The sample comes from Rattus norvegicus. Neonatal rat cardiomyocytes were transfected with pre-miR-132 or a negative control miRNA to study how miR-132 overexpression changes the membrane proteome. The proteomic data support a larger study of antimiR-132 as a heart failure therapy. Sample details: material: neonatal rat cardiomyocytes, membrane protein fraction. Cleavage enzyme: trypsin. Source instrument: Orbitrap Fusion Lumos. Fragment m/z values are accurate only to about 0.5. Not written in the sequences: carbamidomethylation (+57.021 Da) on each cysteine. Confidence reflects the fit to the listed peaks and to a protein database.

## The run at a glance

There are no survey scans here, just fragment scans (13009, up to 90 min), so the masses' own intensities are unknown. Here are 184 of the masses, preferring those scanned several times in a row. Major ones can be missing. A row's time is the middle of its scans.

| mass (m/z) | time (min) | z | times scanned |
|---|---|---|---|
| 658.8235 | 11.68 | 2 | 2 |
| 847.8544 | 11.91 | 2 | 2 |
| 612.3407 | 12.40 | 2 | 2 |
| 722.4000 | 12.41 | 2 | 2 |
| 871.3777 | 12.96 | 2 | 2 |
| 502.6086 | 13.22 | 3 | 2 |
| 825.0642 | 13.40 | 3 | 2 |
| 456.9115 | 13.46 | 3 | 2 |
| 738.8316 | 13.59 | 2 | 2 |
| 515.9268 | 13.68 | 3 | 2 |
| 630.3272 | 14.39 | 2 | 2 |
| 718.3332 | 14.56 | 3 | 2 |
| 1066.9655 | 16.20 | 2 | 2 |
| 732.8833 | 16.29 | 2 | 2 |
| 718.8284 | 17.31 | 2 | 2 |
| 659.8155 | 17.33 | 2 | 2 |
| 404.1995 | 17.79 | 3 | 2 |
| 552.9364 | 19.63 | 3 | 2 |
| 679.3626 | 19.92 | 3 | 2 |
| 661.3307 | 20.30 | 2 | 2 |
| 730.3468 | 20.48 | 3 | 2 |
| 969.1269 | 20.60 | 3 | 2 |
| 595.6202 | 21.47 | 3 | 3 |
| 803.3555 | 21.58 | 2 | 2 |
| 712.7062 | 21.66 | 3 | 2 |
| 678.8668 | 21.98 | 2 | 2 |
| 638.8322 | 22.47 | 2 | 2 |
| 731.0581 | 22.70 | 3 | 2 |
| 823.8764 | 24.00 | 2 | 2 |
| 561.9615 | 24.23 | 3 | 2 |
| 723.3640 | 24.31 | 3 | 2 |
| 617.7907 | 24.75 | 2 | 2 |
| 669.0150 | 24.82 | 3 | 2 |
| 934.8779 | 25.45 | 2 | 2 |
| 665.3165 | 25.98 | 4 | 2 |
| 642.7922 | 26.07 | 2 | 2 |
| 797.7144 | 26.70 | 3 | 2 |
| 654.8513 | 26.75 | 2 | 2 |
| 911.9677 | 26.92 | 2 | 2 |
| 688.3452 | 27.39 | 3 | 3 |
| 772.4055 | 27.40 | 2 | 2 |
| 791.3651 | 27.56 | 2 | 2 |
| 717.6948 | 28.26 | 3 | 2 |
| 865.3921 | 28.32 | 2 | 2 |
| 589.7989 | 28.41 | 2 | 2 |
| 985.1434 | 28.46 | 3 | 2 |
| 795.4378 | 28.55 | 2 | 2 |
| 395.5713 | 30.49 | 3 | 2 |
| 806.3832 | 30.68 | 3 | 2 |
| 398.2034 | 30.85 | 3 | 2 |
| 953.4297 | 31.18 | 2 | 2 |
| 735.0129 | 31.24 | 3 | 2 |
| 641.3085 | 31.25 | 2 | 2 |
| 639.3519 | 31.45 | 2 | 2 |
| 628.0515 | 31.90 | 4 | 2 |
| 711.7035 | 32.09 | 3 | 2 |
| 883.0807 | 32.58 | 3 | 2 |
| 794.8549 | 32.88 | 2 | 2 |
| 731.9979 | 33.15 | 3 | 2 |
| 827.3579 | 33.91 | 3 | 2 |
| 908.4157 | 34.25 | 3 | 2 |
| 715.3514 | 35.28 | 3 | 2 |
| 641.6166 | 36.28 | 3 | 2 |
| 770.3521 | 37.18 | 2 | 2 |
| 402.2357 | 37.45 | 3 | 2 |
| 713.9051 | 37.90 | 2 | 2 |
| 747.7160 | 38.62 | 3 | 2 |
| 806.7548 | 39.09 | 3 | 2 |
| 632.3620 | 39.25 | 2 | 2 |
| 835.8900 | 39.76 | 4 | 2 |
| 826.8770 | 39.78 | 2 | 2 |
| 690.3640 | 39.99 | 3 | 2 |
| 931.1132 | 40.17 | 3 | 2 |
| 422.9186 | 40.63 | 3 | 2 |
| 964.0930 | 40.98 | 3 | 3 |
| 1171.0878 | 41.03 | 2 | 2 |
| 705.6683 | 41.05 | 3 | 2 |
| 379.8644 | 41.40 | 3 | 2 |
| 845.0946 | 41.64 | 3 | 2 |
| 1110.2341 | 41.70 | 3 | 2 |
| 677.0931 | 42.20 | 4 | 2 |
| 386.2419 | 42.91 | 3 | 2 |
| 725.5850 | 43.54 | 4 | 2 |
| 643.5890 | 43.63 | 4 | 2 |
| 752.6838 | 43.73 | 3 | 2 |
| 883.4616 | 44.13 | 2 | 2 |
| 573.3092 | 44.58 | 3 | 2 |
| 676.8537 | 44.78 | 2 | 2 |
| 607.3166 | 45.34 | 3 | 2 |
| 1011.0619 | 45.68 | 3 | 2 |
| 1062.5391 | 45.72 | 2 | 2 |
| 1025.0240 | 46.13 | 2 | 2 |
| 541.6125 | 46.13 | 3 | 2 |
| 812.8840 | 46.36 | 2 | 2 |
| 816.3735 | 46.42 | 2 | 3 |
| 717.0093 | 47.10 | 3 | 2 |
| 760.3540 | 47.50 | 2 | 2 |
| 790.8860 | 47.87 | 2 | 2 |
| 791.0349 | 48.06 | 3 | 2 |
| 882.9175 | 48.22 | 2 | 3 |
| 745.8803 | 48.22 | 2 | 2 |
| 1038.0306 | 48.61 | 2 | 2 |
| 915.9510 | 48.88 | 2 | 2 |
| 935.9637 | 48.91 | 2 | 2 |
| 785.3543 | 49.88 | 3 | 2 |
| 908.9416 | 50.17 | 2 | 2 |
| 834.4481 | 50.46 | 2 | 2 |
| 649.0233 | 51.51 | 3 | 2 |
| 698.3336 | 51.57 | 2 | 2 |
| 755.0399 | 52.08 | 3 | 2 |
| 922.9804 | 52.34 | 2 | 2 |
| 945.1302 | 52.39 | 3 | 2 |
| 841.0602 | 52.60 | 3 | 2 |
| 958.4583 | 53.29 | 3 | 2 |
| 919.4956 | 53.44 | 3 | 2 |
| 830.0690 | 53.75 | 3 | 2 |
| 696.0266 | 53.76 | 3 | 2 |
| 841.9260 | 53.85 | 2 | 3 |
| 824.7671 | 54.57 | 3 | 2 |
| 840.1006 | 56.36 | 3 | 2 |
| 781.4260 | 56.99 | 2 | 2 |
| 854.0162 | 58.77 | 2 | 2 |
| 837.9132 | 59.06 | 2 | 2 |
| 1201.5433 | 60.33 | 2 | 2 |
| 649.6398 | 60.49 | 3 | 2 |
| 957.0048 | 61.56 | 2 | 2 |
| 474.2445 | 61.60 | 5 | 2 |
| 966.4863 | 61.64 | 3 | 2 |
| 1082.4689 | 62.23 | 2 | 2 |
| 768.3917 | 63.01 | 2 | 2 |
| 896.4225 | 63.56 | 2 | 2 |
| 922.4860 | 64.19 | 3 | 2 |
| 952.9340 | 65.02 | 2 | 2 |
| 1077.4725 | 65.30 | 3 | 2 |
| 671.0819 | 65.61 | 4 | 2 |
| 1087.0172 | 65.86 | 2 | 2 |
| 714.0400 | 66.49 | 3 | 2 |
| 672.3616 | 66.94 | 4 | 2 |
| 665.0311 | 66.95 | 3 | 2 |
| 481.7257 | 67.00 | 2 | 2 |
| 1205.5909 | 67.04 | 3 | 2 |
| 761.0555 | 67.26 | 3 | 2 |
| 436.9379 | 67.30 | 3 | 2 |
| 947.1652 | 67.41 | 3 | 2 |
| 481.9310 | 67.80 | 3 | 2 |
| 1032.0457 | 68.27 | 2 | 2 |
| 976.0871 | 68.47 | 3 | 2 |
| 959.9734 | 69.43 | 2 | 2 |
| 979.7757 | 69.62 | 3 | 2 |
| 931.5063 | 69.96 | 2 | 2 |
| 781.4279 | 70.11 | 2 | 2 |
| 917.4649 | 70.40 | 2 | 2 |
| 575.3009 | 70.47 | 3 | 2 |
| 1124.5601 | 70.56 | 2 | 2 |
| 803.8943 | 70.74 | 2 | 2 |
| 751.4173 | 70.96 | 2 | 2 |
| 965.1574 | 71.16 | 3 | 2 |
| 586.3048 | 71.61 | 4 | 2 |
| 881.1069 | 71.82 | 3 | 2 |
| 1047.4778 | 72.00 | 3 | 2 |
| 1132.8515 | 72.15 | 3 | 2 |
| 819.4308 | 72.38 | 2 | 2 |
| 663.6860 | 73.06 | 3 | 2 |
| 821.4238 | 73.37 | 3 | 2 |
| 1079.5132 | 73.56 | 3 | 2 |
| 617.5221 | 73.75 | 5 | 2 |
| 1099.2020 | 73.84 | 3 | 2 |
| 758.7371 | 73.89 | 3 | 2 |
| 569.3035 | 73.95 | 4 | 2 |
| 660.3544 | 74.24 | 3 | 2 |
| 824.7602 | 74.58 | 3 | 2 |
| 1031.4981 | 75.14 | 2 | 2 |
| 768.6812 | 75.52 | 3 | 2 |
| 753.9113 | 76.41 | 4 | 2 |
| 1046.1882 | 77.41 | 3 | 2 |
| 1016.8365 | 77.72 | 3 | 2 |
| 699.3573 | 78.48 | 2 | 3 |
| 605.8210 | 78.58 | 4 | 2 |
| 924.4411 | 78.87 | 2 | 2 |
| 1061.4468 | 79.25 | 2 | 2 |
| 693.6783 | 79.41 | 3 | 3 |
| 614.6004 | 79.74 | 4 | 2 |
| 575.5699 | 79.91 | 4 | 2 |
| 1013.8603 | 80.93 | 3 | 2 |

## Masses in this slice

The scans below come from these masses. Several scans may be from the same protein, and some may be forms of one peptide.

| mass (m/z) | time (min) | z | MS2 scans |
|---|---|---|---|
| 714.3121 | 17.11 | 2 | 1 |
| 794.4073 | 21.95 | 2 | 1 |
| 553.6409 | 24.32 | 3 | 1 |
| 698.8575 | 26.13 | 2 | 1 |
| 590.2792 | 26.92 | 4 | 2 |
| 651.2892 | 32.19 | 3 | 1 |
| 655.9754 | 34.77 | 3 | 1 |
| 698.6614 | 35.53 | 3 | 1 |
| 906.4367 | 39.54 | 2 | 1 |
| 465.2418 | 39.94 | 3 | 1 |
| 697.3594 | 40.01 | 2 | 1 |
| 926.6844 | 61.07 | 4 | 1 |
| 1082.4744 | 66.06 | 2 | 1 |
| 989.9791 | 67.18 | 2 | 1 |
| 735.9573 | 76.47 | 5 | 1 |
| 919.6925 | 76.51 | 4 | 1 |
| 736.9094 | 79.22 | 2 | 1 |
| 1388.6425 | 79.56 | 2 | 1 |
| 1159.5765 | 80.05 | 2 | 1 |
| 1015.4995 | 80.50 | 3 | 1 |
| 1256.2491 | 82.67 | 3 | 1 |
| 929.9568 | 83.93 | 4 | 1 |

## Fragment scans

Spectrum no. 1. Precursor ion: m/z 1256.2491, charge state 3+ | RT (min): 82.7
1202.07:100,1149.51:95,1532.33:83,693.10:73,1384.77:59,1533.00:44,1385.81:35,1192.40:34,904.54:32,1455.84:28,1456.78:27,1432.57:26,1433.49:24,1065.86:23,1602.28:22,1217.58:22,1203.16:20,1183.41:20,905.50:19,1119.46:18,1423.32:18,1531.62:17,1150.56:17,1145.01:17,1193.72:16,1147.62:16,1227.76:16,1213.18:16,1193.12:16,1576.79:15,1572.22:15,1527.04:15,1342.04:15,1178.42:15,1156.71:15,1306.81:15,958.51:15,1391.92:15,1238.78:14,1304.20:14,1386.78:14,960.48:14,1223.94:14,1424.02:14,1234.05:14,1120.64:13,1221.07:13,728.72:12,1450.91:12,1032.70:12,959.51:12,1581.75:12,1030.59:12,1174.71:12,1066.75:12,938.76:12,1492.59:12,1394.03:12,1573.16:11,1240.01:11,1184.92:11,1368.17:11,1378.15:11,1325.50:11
Labelled peaks: 693.10 y13^2 | 904.54 y8 | 905.50 y8+i | 938.76 y18^2 | 1032.70 y9 | 1119.46 y10 | 1120.64 y10+i | 1156.71 b22^2 | 1192.40 b23^2 | 1368.17 b27^2 | 1384.77 y13 | 1385.81 y13+i | 1423.32 b28-18^2 | 1432.57 b28^2 | 1455.84 y14 | 1456.78 y14+i | 1576.79 b15
Peptide matches:
#1 DAGSYLMMEHVTGALSDLSFGEAPPASQPSLSSEER [0.60]
Source protein: Glycogenin-1 (Gyg1, O08730), if the peptide is right

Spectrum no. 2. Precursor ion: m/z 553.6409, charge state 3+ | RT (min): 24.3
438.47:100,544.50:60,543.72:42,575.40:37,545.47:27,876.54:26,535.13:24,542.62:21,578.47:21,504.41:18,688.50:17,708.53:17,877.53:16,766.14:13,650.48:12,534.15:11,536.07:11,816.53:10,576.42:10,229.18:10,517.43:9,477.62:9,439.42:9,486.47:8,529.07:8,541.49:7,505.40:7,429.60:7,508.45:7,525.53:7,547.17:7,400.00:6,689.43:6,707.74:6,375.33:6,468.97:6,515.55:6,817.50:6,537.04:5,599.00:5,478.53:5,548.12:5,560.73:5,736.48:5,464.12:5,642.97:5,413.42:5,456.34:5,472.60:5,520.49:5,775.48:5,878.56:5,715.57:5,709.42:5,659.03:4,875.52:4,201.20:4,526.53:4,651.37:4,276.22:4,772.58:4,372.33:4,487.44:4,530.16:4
Labelled peaks: 276.22 y2 | 375.33 y3 | 477.62 b8-18^2 | 486.47 b8^2 | 504.41 y4 | 505.40 y4+i | 534.15 b9-18^2 | 575.40 y5 | 576.42 y5+i | 578.47 b10^2 | 642.97 b11^2 | 688.50 y6 | 689.43 y6+i | 715.57 b6 | 766.14 y13^2 | 816.53 y7 | 817.50 y7+i
Peptide matches:
#1 KEKESLQQLAEVTR [0.99]
Source protein: Glucosidase 2 subunit beta (Prkcsh, F7EM53)

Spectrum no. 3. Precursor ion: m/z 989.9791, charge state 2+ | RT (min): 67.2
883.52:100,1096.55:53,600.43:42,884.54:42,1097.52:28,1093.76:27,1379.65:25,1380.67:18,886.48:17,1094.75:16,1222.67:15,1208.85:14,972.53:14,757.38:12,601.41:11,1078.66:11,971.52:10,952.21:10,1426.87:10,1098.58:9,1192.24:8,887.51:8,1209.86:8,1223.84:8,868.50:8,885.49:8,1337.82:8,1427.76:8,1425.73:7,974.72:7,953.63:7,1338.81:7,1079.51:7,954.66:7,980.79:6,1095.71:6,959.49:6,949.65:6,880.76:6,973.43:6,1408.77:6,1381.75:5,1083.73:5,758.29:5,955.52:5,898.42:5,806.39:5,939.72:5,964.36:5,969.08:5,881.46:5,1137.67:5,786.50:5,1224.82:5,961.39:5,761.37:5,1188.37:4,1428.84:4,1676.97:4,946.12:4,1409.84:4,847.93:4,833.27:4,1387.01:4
Labelled peaks: 600.43 y5 | 601.41 y5+i | 757.38 b7 | 758.29 b7+i | 786.50 y6 | 868.50 b8-18 | 883.52 y7 | 884.54 y7+i | 886.48 b8 | 887.51 b8+i | 1078.66 b10-18 | 1093.76 y9 | 1094.75 y9+i | 1096.55 b10 | 1097.52 b10+i | 1222.67 y10 | 1223.84 y10+i | 1337.82 y11 | 1338.81 y11+i | 1379.65 b12 | 1380.67 b12+i | 1408.77 y12 | 1409.84 y12+i | 1676.97 b15
Peptide matches:
#1 SPEQEADEPIPWPSIQR [0.99]
Source protein: Torsin-3A (Tor3a, Q5M936)

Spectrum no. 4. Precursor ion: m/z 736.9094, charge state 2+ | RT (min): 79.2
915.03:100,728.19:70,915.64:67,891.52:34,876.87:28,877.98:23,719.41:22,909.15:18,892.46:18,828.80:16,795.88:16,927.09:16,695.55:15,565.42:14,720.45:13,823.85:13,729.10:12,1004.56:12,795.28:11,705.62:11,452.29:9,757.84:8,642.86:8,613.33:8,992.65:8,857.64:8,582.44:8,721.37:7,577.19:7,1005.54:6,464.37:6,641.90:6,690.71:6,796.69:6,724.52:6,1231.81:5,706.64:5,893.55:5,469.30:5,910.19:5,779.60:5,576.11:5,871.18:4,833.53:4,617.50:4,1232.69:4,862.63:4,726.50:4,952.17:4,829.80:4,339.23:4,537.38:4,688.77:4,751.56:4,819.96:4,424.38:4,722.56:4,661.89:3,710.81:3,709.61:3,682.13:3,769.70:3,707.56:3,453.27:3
Labelled peaks: 339.23 b3-17 | 452.29 b4-17 | 453.27 b4-17+i | 464.37 y4 | 469.30 b4 | 565.42 b5-17 | 577.19 y5 | 582.44 b5 | 705.62 y6 | 706.64 y6+i | 728.19 p-18^2 | 751.56 b6-17 | 891.52 y7 | 892.46 y7+i | 992.65 b8-17 | 1004.56 y8 | 1005.54 y8+i | 1231.81 y10 | 1232.69 y10+i
Peptide matches:
#1 QLNLIWQLTDTK [0.99]
Source protein: CD276 antigen (Cd276, Q7TPB4)

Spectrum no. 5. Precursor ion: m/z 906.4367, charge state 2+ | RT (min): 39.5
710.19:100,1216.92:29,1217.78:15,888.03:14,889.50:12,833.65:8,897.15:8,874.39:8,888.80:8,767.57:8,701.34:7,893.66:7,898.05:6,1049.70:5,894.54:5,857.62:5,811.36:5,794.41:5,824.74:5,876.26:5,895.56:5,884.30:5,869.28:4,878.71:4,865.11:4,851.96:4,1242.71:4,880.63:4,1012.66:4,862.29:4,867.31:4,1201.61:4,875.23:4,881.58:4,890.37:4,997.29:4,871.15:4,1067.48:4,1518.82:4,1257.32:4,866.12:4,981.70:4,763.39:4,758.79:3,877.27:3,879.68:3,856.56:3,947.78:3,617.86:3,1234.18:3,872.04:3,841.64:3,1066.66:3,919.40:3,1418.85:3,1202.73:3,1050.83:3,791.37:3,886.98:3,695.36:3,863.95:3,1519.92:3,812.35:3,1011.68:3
Labelled peaks: 710.19 y13^2 | 763.39 b7 | 794.41 y6 | 833.65 b15^2 | 893.66 y7 | 894.54 y7+i | 897.15 p-18^2 | 919.40 b9 | 1049.70 y9 | 1050.83 y9+i | 1216.92 y11-18 | 1217.78 y11-18+i | 1242.71 b12-18 | 1418.85 y13 | 1518.82 b14 | 1519.92 b14+i
Peptide matches:
#1 MFDPSGQGVVNKEEFK [0.99]
Source protein: Myosin light chain 7 (Myl7, F1M7K3)

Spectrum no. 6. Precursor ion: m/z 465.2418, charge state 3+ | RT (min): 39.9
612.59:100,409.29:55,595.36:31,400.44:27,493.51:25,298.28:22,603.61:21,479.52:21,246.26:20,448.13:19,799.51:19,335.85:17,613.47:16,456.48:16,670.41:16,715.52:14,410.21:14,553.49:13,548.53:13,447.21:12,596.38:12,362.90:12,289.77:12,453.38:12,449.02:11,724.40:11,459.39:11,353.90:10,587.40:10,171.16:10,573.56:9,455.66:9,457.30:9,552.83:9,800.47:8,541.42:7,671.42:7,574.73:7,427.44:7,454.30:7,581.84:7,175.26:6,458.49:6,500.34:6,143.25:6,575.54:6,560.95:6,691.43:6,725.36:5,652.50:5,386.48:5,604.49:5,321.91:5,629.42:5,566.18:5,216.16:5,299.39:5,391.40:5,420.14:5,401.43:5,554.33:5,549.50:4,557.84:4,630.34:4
Labelled peaks: 143.25 a2 | 171.16 b2 | 175.26 y1 | 246.26 y2 | 298.28 y4^2 | 335.85 b6^2 | 353.90 y5-18^2 | 362.90 y5^2 | 400.44 b7^2 | 409.29 y3 | 410.21 y3+i | 427.44 y6^2 | 459.39 p-18^3 | 493.51 b8^2 | 541.42 b5 | 548.53 y8^2 | 595.36 y4 | 596.38 y4+i | 612.59 y9^2 | 670.41 b6 | 671.42 b6+i | 724.40 y5 | 725.36 y5+i | 799.51 b7 | 800.47 b7+i
Peptide matches:
#1 AVKELEEWYAR [0.99]
Source protein: Clathrin light chain A (Clta, P08081)

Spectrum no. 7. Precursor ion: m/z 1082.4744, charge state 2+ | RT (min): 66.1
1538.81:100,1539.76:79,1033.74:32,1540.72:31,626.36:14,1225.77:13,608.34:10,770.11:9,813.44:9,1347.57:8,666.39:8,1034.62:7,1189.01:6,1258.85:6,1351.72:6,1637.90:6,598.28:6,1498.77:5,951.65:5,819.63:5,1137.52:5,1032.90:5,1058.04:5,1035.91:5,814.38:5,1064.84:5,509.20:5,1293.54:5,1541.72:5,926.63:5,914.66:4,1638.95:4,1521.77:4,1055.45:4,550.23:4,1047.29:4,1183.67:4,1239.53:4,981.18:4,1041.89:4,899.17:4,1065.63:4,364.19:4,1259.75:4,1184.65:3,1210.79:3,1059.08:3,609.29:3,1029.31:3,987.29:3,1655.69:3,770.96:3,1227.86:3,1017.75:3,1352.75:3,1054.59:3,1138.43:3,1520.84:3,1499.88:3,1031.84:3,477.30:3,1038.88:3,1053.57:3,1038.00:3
Labelled peaks: 509.20 b4-18 | 598.28 a5 | 608.34 b5-18 | 626.36 b5 | 666.39 y6 | 770.11 y13^2 | 813.44 y7 | 814.38 y7+i | 819.63 y14^2 | 926.63 y8 | 951.65 y16^2 | 1054.59 y9 | 1183.67 y10 | 1184.65 y10+i | 1351.72 b11 | 1352.75 b11+i | 1498.77 b12 | 1499.88 b12+i | 1520.84 y13-18 | 1521.77 y13-17 | 1538.81 y13 | 1539.76 y13+i | 1637.90 y14 | 1638.95 y14+i
Peptide matches:
#1 MMTYVPEEEQLFSSQGCK [0.99]
Source protein: Torsin-3A (Tor3a, Q5M936)

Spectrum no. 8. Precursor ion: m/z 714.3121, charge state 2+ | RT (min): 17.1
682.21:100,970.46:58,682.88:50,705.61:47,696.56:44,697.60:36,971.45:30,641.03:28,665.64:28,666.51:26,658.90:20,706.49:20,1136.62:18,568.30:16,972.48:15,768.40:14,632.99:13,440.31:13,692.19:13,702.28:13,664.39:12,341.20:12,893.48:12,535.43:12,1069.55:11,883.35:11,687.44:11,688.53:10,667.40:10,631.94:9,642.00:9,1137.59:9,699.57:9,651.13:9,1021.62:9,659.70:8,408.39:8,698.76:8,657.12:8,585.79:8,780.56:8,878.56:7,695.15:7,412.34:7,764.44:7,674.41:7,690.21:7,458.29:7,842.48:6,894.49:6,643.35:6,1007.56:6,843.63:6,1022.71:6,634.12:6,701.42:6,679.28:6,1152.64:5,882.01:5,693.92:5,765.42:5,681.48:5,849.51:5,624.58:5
Labelled peaks: 341.20 b4-18 | 408.39 y3 | 440.31 b5-18 | 458.29 b5 | 535.43 y9^2 | 568.30 y4 | 705.61 p-18^2 | 768.40 y6 | 842.48 b9-18 | 883.35 y7 | 970.46 y8 | 971.45 y8+i | 1069.55 y9
Peptide matches:
#1 EGTAVSDTVCTCK [0.99]
Source protein: Tumor necrosis factor receptor superfamily member 5 (Cd40, A0A8I6AHI1)

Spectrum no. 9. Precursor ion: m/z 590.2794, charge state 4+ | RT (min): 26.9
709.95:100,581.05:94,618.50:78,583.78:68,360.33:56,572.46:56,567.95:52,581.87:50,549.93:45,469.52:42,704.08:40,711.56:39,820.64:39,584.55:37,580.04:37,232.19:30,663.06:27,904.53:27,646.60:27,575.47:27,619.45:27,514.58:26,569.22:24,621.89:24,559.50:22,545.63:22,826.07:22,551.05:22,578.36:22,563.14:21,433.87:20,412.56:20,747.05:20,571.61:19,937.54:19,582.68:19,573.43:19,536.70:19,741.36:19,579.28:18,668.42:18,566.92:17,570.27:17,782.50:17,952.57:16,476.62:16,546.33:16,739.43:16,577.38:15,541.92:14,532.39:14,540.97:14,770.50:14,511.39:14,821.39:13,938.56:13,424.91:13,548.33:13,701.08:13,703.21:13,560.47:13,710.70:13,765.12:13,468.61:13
Labelled peaks: 232.19 y2 | 360.33 y6^2 | 433.87 b8^2 | 469.52 b9^2 | 549.93 y9^2 | 581.05 b15^3 | 618.50 y10^2 or y5 | 709.95 b18^3 | 711.56 y11^2 | 747.05 y12^2 | 782.50 y13^2 | 820.64 b14^2 | 826.07 y14^2 | 937.54 b9 | 938.56 b9+i
Peptide matches:
#1 HIRDSVSAAWHTYDTDRDGR [0.99]
Source protein: Reticulocalbin-3 (Rcn3, I6L9G5)

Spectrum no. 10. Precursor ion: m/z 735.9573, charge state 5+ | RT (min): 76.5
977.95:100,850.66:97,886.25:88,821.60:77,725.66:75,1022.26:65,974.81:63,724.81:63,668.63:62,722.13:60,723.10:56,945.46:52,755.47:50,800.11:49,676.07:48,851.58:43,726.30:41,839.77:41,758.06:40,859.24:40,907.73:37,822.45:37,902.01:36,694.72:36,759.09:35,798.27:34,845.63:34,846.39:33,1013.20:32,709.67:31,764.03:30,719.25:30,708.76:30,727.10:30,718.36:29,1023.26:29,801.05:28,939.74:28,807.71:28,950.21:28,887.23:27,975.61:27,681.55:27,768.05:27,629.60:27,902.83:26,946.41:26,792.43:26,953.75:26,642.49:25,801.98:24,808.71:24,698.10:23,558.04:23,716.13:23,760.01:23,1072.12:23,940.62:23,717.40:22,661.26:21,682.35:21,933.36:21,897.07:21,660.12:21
Labelled peaks: 642.49 b6 | 755.47 b7 | 768.05 b13^2 | 950.21 y16^2 | 953.75 b17^2 | 1022.26 y18^2
Peptide matches:
#1 LSKAEILSNWNMFVGSQATNYGEDLTRHHDEL [0.90]
Source protein: Reticulocalbin-3 (Rcn3, I6L9G5)

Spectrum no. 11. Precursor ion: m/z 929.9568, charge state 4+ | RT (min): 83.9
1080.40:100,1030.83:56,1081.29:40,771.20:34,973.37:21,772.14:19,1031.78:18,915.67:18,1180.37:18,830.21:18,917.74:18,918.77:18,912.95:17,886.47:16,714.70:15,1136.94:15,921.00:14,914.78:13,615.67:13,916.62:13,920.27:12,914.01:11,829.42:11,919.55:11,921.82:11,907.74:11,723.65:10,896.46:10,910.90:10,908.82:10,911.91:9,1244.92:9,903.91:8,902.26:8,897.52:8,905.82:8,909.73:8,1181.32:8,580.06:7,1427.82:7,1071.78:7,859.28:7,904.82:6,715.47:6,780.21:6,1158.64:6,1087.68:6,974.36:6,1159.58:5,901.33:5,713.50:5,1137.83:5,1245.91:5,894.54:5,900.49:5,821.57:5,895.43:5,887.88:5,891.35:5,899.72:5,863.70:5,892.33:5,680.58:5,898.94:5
Labelled peaks: 713.50 b8 | 821.57 y16^2 | 973.37 y19^2 or y29^3 | 1030.83 y20^2 | 1080.40 y21^2 | 1087.68 b12 | 1136.94 y22^2 | 1158.64 b13 | 1180.37 y23^2 | 1244.92 b26^2 or y24^2
Peptide matches:
#1 TGPAATTLSDTAAAESLVDSSEVTVIGFFKDAGSDSAK [0.90]
Source protein: Protein disulfide-isomerase (P4hb, P04785)

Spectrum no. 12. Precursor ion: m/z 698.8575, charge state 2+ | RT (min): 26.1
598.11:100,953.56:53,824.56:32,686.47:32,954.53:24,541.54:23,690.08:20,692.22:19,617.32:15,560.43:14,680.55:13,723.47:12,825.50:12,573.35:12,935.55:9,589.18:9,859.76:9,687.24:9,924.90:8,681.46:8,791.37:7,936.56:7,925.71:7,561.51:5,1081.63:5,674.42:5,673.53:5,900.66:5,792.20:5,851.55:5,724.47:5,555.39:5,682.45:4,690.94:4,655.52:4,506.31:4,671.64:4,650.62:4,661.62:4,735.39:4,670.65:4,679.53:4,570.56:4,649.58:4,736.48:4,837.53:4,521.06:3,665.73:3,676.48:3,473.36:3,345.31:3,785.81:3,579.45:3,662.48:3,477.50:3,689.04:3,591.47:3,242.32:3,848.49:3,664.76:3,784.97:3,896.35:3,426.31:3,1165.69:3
Labelled peaks: 345.31 y3 | 426.31 b4-18 | 473.36 y4 | 541.54 y9^2 | 555.39 b5-18 | 560.43 y5 | 561.51 y5+i | 573.35 b5 | 589.18 y10-18^2 | 598.11 y10^2 | 655.52 y11^2 | 674.42 b6 | 690.08 p-18^2 | 723.47 y6 | 724.47 y6+i | 824.56 y7 | 825.50 y7+i | 837.53 b7 | 935.55 y8-18 | 953.56 y8 | 954.53 y8+i | 1081.63 y9 | 1165.69 b10
Peptide matches:
#1 SDLKETYSQLGR [0.99]
Source protein: Myosin light chain 7 (Myl7, F1M7K3)

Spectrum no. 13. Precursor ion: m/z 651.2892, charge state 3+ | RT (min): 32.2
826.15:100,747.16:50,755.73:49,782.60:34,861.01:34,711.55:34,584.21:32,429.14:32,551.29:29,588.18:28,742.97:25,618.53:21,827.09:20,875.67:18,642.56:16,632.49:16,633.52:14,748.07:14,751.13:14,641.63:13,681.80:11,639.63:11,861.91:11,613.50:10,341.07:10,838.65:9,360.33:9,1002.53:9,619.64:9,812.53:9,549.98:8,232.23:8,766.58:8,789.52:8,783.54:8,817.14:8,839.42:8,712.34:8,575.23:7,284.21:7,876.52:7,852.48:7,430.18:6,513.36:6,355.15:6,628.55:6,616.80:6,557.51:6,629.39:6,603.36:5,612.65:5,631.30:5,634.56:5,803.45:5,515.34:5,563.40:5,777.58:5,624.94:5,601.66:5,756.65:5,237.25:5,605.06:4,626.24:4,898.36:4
Compared with scan 9, this peptide measures about 406.24 Da lighter. Recurring here: scan 9's y2, y6^2, y9^2, y11^2, y12^2, y13^2 and y14^2.
Labelled peaks: 232.23 y2 | 284.21 b3-18 | 360.33 y6^2 | 549.98 y9^2 | 584.21 y15^3 | 618.53 y10^2 or y5 | 711.55 y11^2 | 747.16 y12^2 | 782.60 y13^2 | 803.45 b14^2 | 826.15 y14^2 | 861.01 b15^2 | 875.67 y15^2
Peptide matches:
#1 DSVSAAWHTYDTDRDGR [0.99]
Source protein: Reticulocalbin-3 (Rcn3, I6L9G5)

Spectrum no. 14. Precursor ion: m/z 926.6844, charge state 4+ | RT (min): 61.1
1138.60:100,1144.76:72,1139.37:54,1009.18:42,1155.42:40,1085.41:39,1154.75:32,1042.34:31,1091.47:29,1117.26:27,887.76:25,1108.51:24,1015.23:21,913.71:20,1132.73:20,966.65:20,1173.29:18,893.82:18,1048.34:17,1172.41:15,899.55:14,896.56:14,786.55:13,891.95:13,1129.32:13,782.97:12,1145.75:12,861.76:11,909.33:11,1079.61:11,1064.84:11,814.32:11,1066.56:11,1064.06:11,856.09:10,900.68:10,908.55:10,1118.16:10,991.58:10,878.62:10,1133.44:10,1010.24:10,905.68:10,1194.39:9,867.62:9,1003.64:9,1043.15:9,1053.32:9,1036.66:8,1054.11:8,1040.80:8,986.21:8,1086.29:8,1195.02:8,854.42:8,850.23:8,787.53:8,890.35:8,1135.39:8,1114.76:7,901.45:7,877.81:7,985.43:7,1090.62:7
Labelled peaks: 909.33 b8 or y9 | 1042.34 b28^3 | 1155.42 b10-18
Peptide matches:
#1 GSECEFAQYTTHHILRSLTSFEEAQGSGMSSKK [0.90]
Source protein: Sperm specific antigen 2 (Predicted) (Itprid2, A6HML6)

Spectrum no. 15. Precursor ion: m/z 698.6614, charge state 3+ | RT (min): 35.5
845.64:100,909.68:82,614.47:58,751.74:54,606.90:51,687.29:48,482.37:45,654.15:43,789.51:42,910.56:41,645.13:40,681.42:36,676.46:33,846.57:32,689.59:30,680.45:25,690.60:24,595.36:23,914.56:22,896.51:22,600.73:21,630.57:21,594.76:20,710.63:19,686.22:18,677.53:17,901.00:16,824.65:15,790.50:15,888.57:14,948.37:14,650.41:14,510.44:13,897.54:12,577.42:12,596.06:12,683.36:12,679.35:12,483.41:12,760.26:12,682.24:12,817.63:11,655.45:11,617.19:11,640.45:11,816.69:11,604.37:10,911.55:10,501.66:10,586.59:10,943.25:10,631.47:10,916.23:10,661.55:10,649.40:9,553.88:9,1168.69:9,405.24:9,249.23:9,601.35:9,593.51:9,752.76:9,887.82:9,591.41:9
Labelled peaks: 249.23 a2 | 405.24 b3 | 482.37 b9^2 | 501.66 y11^2 or y16^3 | 594.76 y13^2 or b12-18^2 | 606.90 y19^3 | 617.19 y7 | 630.57 y14^2 | 661.55 b13^2 | 751.74 y16^2 | 816.69 b16^2 or y17^2 | 845.64 y18^2 | 888.57 y9 or b18^2 | 909.68 y19^2
Peptide matches:
#1 YLQGMLEAGEGGDRPGSGGSR [0.90]
Source protein: PDZ and LIM domain protein 4 (Pdlim4, P36202)

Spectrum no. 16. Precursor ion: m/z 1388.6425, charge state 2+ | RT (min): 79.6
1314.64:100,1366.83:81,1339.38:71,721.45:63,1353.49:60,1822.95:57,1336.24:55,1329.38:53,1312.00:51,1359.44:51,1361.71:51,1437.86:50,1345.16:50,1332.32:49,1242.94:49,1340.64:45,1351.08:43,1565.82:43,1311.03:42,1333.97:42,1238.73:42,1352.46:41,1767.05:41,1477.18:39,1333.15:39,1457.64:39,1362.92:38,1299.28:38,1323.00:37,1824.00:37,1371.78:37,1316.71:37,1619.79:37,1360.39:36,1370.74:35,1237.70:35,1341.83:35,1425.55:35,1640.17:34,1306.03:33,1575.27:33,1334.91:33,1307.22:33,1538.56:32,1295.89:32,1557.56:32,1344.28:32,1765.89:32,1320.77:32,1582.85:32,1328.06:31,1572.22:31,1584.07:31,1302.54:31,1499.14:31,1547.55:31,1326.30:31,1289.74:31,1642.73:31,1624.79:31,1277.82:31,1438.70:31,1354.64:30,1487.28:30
Labelled peaks: 721.45 y6 | 1237.70 y11 | 1332.32 y24^2 | 1366.83 y12 | 1437.86 y13 | 1438.70 y13+i | 1565.82 y14 | 1765.89 y16 | 1767.05 y16+i | 1822.95 y17 | 1824.00 y17+i
Peptide matches:
#1 ISFNSYELGSLQAEDDASQPFCAVK [0.90]
Source protein: Protein kinase C delta type (Prkcd, P09215)

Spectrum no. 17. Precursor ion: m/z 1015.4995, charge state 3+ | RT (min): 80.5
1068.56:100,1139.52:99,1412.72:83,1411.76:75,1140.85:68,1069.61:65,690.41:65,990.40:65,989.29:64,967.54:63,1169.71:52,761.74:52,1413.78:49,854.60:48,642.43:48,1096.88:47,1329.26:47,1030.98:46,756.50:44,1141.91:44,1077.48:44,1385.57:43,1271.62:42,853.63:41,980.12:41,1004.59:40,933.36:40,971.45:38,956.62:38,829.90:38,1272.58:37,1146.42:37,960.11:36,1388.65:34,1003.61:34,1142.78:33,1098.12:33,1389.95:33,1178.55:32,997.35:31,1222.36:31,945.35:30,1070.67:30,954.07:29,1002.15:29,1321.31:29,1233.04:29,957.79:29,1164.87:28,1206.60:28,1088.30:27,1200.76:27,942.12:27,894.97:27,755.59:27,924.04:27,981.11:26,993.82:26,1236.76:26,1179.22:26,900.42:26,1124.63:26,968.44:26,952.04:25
Labelled peaks: 642.43 b6 | 690.41 y6 | 755.59 b7 | 894.97 y16^2 | 952.04 y17^2 | 956.62 b9 | 957.79 b9+i | 967.54 y8 | 968.44 y8+i | 989.29 b18^2 | 1068.56 y9 | 1069.61 y9+i | 1096.88 b20^2 | 1124.63 b10-18 | 1139.52 y10 | 1206.60 b22^2 | 1385.57 b25^2 | 1411.76 y13 | 1412.72 y13+i
Peptide matches:
#1 LSKAEILSNWNMFVGSQATNYGEDLTR [0.99]
Source protein: Reticulocalbin-3 (Rcn3, I6L9G5)

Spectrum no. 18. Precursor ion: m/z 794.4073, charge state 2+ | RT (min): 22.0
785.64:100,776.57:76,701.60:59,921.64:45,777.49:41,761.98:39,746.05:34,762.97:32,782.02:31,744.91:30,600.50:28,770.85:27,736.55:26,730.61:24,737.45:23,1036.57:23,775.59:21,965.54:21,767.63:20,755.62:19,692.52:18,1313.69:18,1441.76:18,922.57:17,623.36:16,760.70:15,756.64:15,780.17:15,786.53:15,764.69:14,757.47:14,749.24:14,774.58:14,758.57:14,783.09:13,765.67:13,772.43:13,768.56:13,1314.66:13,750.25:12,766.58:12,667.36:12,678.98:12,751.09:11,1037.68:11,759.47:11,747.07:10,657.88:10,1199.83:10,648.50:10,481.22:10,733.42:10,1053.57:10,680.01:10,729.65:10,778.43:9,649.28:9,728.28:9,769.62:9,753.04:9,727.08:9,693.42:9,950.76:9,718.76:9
Labelled peaks: 600.50 y10^2 | 623.36 y5 | 667.36 b6 | 701.60 y12^2 | 736.55 y6 | 785.64 p-18^2 | 921.64 y8 | 922.57 y8+i | 965.54 b9 | 1036.57 y9 | 1037.68 y9+i | 1199.83 y10 | 1313.69 b12 | 1441.76 b13
Peptide matches:
#1 SVSDYDGKLSNFKK [0.99]
Source protein: Protein disulfide-isomerase (P4hb, P04785)

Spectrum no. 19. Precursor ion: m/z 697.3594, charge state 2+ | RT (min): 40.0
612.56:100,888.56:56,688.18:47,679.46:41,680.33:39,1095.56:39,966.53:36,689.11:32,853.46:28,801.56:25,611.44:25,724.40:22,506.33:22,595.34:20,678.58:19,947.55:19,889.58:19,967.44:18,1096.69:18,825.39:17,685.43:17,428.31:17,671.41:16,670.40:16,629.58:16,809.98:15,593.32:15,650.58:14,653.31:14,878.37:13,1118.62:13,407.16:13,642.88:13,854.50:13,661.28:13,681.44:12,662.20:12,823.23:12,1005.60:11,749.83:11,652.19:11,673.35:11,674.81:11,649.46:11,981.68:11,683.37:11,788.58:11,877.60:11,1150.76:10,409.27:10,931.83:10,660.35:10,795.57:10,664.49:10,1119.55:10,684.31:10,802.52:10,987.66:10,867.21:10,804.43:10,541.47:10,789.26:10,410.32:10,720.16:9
The same neutral mass as scan 6, in a different charge state and at about the same time. Shared peaks include scan 6's b5, b6, y3, y4, y5 and y9^2.
Labelled peaks: 409.27 y3 | 428.31 b4 | 541.47 b5 | 595.34 y4 | 612.56 y9^2 | 670.40 b6 | 688.18 p-18^2 | 724.40 y5 | 853.46 y6 | 854.50 y6+i | 966.53 y7 | 967.44 y7+i | 1095.56 y8 | 1096.69 y8+i
Peptide matches:
#1 AVKELEEWYAR [0.99]
Source protein: Clathrin light chain A (Clta, P08081)

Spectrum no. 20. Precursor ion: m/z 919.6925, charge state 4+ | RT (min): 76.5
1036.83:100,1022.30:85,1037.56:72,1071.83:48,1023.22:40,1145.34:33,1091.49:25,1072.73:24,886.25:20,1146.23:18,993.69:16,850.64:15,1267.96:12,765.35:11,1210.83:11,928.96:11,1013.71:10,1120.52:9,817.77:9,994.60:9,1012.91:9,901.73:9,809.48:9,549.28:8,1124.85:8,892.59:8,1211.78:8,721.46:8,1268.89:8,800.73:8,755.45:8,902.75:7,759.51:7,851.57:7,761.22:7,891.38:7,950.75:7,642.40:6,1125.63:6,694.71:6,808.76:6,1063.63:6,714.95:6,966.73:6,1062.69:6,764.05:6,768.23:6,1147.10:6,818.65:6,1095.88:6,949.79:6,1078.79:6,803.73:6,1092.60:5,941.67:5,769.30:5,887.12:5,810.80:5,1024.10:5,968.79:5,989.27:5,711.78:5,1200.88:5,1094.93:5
The same neutral mass as scan 10, in a different charge state and at about the same time. The peaks in common include scan 10's b6, b7 and y18^2.
Labelled peaks: 642.40 b6 | 755.45 b7 | 817.77 b14^2 | 850.64 y14^2 | 993.69 y17^2 | 1022.30 y18^2 | 1071.83 y19^2 | 1145.34 y20^2 | 1210.83 y21^2 | 1267.96 y22^2
Peptide matches:
#1 LSKAEILSNWNMFVGSQATNYGEDLTRHHDEL [0.90]
Source protein: Reticulocalbin-3 (Rcn3, I6L9G5)

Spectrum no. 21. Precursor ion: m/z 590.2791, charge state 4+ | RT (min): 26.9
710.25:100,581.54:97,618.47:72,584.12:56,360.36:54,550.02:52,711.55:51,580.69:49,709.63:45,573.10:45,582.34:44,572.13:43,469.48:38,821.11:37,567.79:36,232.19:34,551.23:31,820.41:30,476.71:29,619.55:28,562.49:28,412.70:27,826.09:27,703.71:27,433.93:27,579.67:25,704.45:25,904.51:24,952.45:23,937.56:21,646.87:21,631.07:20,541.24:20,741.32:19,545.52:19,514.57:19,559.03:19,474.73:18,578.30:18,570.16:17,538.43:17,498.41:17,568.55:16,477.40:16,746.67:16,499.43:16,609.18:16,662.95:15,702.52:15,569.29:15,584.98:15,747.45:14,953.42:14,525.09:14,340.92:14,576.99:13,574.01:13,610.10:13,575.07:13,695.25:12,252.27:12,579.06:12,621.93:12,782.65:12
Same precursor as scan 9 and at about the same time. The peaks in common include that scan's b9^2, b14^2, y2, y6^2, y9^2, y11^2, y13^2 and y14^2.
Labelled peaks: 232.19 y2 | 252.27 y4^2 | 360.36 y6^2 | 433.93 b8^2 | 469.48 b9^2 | 550.02 y9^2 | 562.49 b10^2 | 584.12 y15^3 | 618.47 y10^2 or y5 | 631.07 b11^2 | 711.55 y11^2 | 782.65 y13^2 | 820.41 b14^2 | 826.09 y14^2 | 937.56 b9
Peptide matches:
#1 HIRDSVSAAWHTYDTDRDGR [0.99]
Source protein: Reticulocalbin-3 (Rcn3, I6L9G5)

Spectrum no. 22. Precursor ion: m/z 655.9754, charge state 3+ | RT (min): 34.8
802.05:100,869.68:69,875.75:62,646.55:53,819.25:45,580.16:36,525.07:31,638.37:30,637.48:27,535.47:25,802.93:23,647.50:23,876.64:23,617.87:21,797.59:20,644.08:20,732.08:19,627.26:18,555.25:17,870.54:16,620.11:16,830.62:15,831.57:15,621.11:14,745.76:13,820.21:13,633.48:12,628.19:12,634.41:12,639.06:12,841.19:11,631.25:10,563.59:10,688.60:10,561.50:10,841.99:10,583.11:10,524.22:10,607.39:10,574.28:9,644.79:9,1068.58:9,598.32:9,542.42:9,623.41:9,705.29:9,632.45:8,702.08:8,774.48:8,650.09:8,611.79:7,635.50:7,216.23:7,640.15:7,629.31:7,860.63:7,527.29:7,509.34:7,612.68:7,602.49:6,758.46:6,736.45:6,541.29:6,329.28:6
Labelled peaks: 563.59 y9^2 | 574.28 y4 | 580.16 y15^3 | 617.87 y16^3 | 620.11 y10^2 | 637.48 b12-18^2 | 646.55 b12^2 | 650.09 p-18^3 | 688.60 y11^2 | 732.08 y12^2 | 797.59 y13^2 | 860.63 y15-18^2 | 869.68 y15^2
Peptide matches:
#1 DLGSMSHLTGYETDRQR [0.99]
Source protein: Ubiquinone biosynthesis monooxygenase COQ6, mitochondrial (Coq6, Q68FU7)

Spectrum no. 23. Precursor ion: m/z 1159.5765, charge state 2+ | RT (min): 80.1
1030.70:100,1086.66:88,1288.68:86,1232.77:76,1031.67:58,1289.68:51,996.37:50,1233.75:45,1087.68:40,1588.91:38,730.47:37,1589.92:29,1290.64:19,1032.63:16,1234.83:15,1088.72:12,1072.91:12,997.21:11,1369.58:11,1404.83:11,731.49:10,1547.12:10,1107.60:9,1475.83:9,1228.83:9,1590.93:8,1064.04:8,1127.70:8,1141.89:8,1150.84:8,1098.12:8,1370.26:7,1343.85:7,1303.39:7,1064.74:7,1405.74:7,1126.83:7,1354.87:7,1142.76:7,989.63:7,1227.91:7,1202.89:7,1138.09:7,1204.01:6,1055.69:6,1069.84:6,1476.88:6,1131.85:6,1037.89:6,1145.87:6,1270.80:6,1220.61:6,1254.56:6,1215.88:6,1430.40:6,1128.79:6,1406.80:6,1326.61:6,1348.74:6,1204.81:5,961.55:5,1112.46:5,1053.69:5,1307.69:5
Labelled peaks: 730.47 b6 | 731.49 b6+i | 996.37 y18^2 | 1030.70 y9 | 1031.67 y9+i | 1053.69 y19^2 | 1072.91 b20^2 | 1086.66 b10 | 1087.68 b10+i | 1127.70 y10-18 | 1128.79 y10-18+i | 1150.84 p-18^2 | 1232.77 y11 | 1233.75 y11+i | 1270.80 b12-18 | 1288.68 b12 | 1289.68 b12+i | 1404.83 y13 | 1405.74 y13+i | 1475.83 y14 | 1476.88 y14+i | 1588.91 y15 | 1589.92 y15+i
Peptide matches:
#1 IVDRMDLAGDSDGWVSLAELR [0.90]
Source protein: Reticulocalbin-3 (Rcn3, I6L9G5)

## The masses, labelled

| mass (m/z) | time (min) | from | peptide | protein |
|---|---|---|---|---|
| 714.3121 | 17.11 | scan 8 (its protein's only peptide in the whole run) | EGTAVSDTVCTCK | Cd40 (rests on one peptide) |
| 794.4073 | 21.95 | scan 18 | SVSDYDGKLSNFKK | P4hb |
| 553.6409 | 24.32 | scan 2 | KEKESLQQLAEVTR | Prkcsh |
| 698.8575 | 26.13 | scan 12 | SDLKETYSQLGR | Myl7 |
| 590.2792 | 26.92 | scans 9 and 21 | HIRDSVSAAWHTYDTDRDGR | Rcn3 |
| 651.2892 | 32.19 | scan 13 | DSVSAAWHTYDTDRDGR | Rcn3 |
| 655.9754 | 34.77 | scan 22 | DLGSMSHLTGYETDRQR | Coq6 |
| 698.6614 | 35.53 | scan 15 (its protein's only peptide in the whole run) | YLQGMLEAGEGGDRPGSGGSR | Pdlim4 (rests on one peptide) |
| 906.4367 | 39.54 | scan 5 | MFDPSGQGVVNKEEFK | Myl7 |
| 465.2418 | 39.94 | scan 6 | AVKELEEWYAR | Clta |
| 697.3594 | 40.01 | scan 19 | AVKELEEWYAR | Clta |
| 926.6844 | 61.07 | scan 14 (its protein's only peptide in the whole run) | GSECEFAQYTTHHILRSLTSFEEAQGSGMSSKK | Itprid2 (rests on one peptide) |
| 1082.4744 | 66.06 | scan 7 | MMTYVPEEEQLFSSQGCK | Tor3a |
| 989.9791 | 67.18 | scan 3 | SPEQEADEPIPWPSIQR | Tor3a |
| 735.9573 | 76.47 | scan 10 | LSKAEILSNWNMFVGSQATNYGEDLTRHHDEL | Rcn3 |
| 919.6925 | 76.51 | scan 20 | LSKAEILSNWNMFVGSQATNYGEDLTRHHDEL | Rcn3 |
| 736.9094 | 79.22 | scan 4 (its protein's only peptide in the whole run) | QLNLIWQLTDTK | Cd276 (rests on one peptide) |
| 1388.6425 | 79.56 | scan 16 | ISFNSYELGSLQAEDDASQPFCAVK | Prkcd |
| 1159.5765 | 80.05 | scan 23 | IVDRMDLAGDSDGWVSLAELR | Rcn3 |
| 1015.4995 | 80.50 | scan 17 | LSKAEILSNWNMFVGSQATNYGEDLTR | Rcn3 |
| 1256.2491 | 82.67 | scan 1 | DAGSYLMMEHVTGALSDLSFGEAPPASQPSLSSEER (uncertain) | Gyg1, if the peptide is right |
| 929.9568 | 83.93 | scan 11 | TGPAATTLSDTAAAESLVDSSEVTVIGFFKDAGSDSAK | P4hb |

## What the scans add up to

- Scans 3 and 7: 2 peptides of Torsin-3A (Tor3a, Q5M936). These scans cover residues 30-46 and 367-384 of its 395 residues.
- Scans 5 and 12: 2 peptides of Myosin light chain 7 (Myl7, F1M7K3). These scans cover residues 55-66 and 113-128 of its 175 residues.
- Scans 9, 10, 13, 17, 20, 21 and 23: 5 peptides of Reticulocalbin-3 (Rcn3, I6L9G5). These scans cover residues 83-103, 113-132 and 297-328 of its 328 residues.
- Scans 11 and 18: 2 peptides of Protein disulfide-isomerase (P4hb, P04785). These scans cover residues 135-172 and 266-279 of its 509 residues.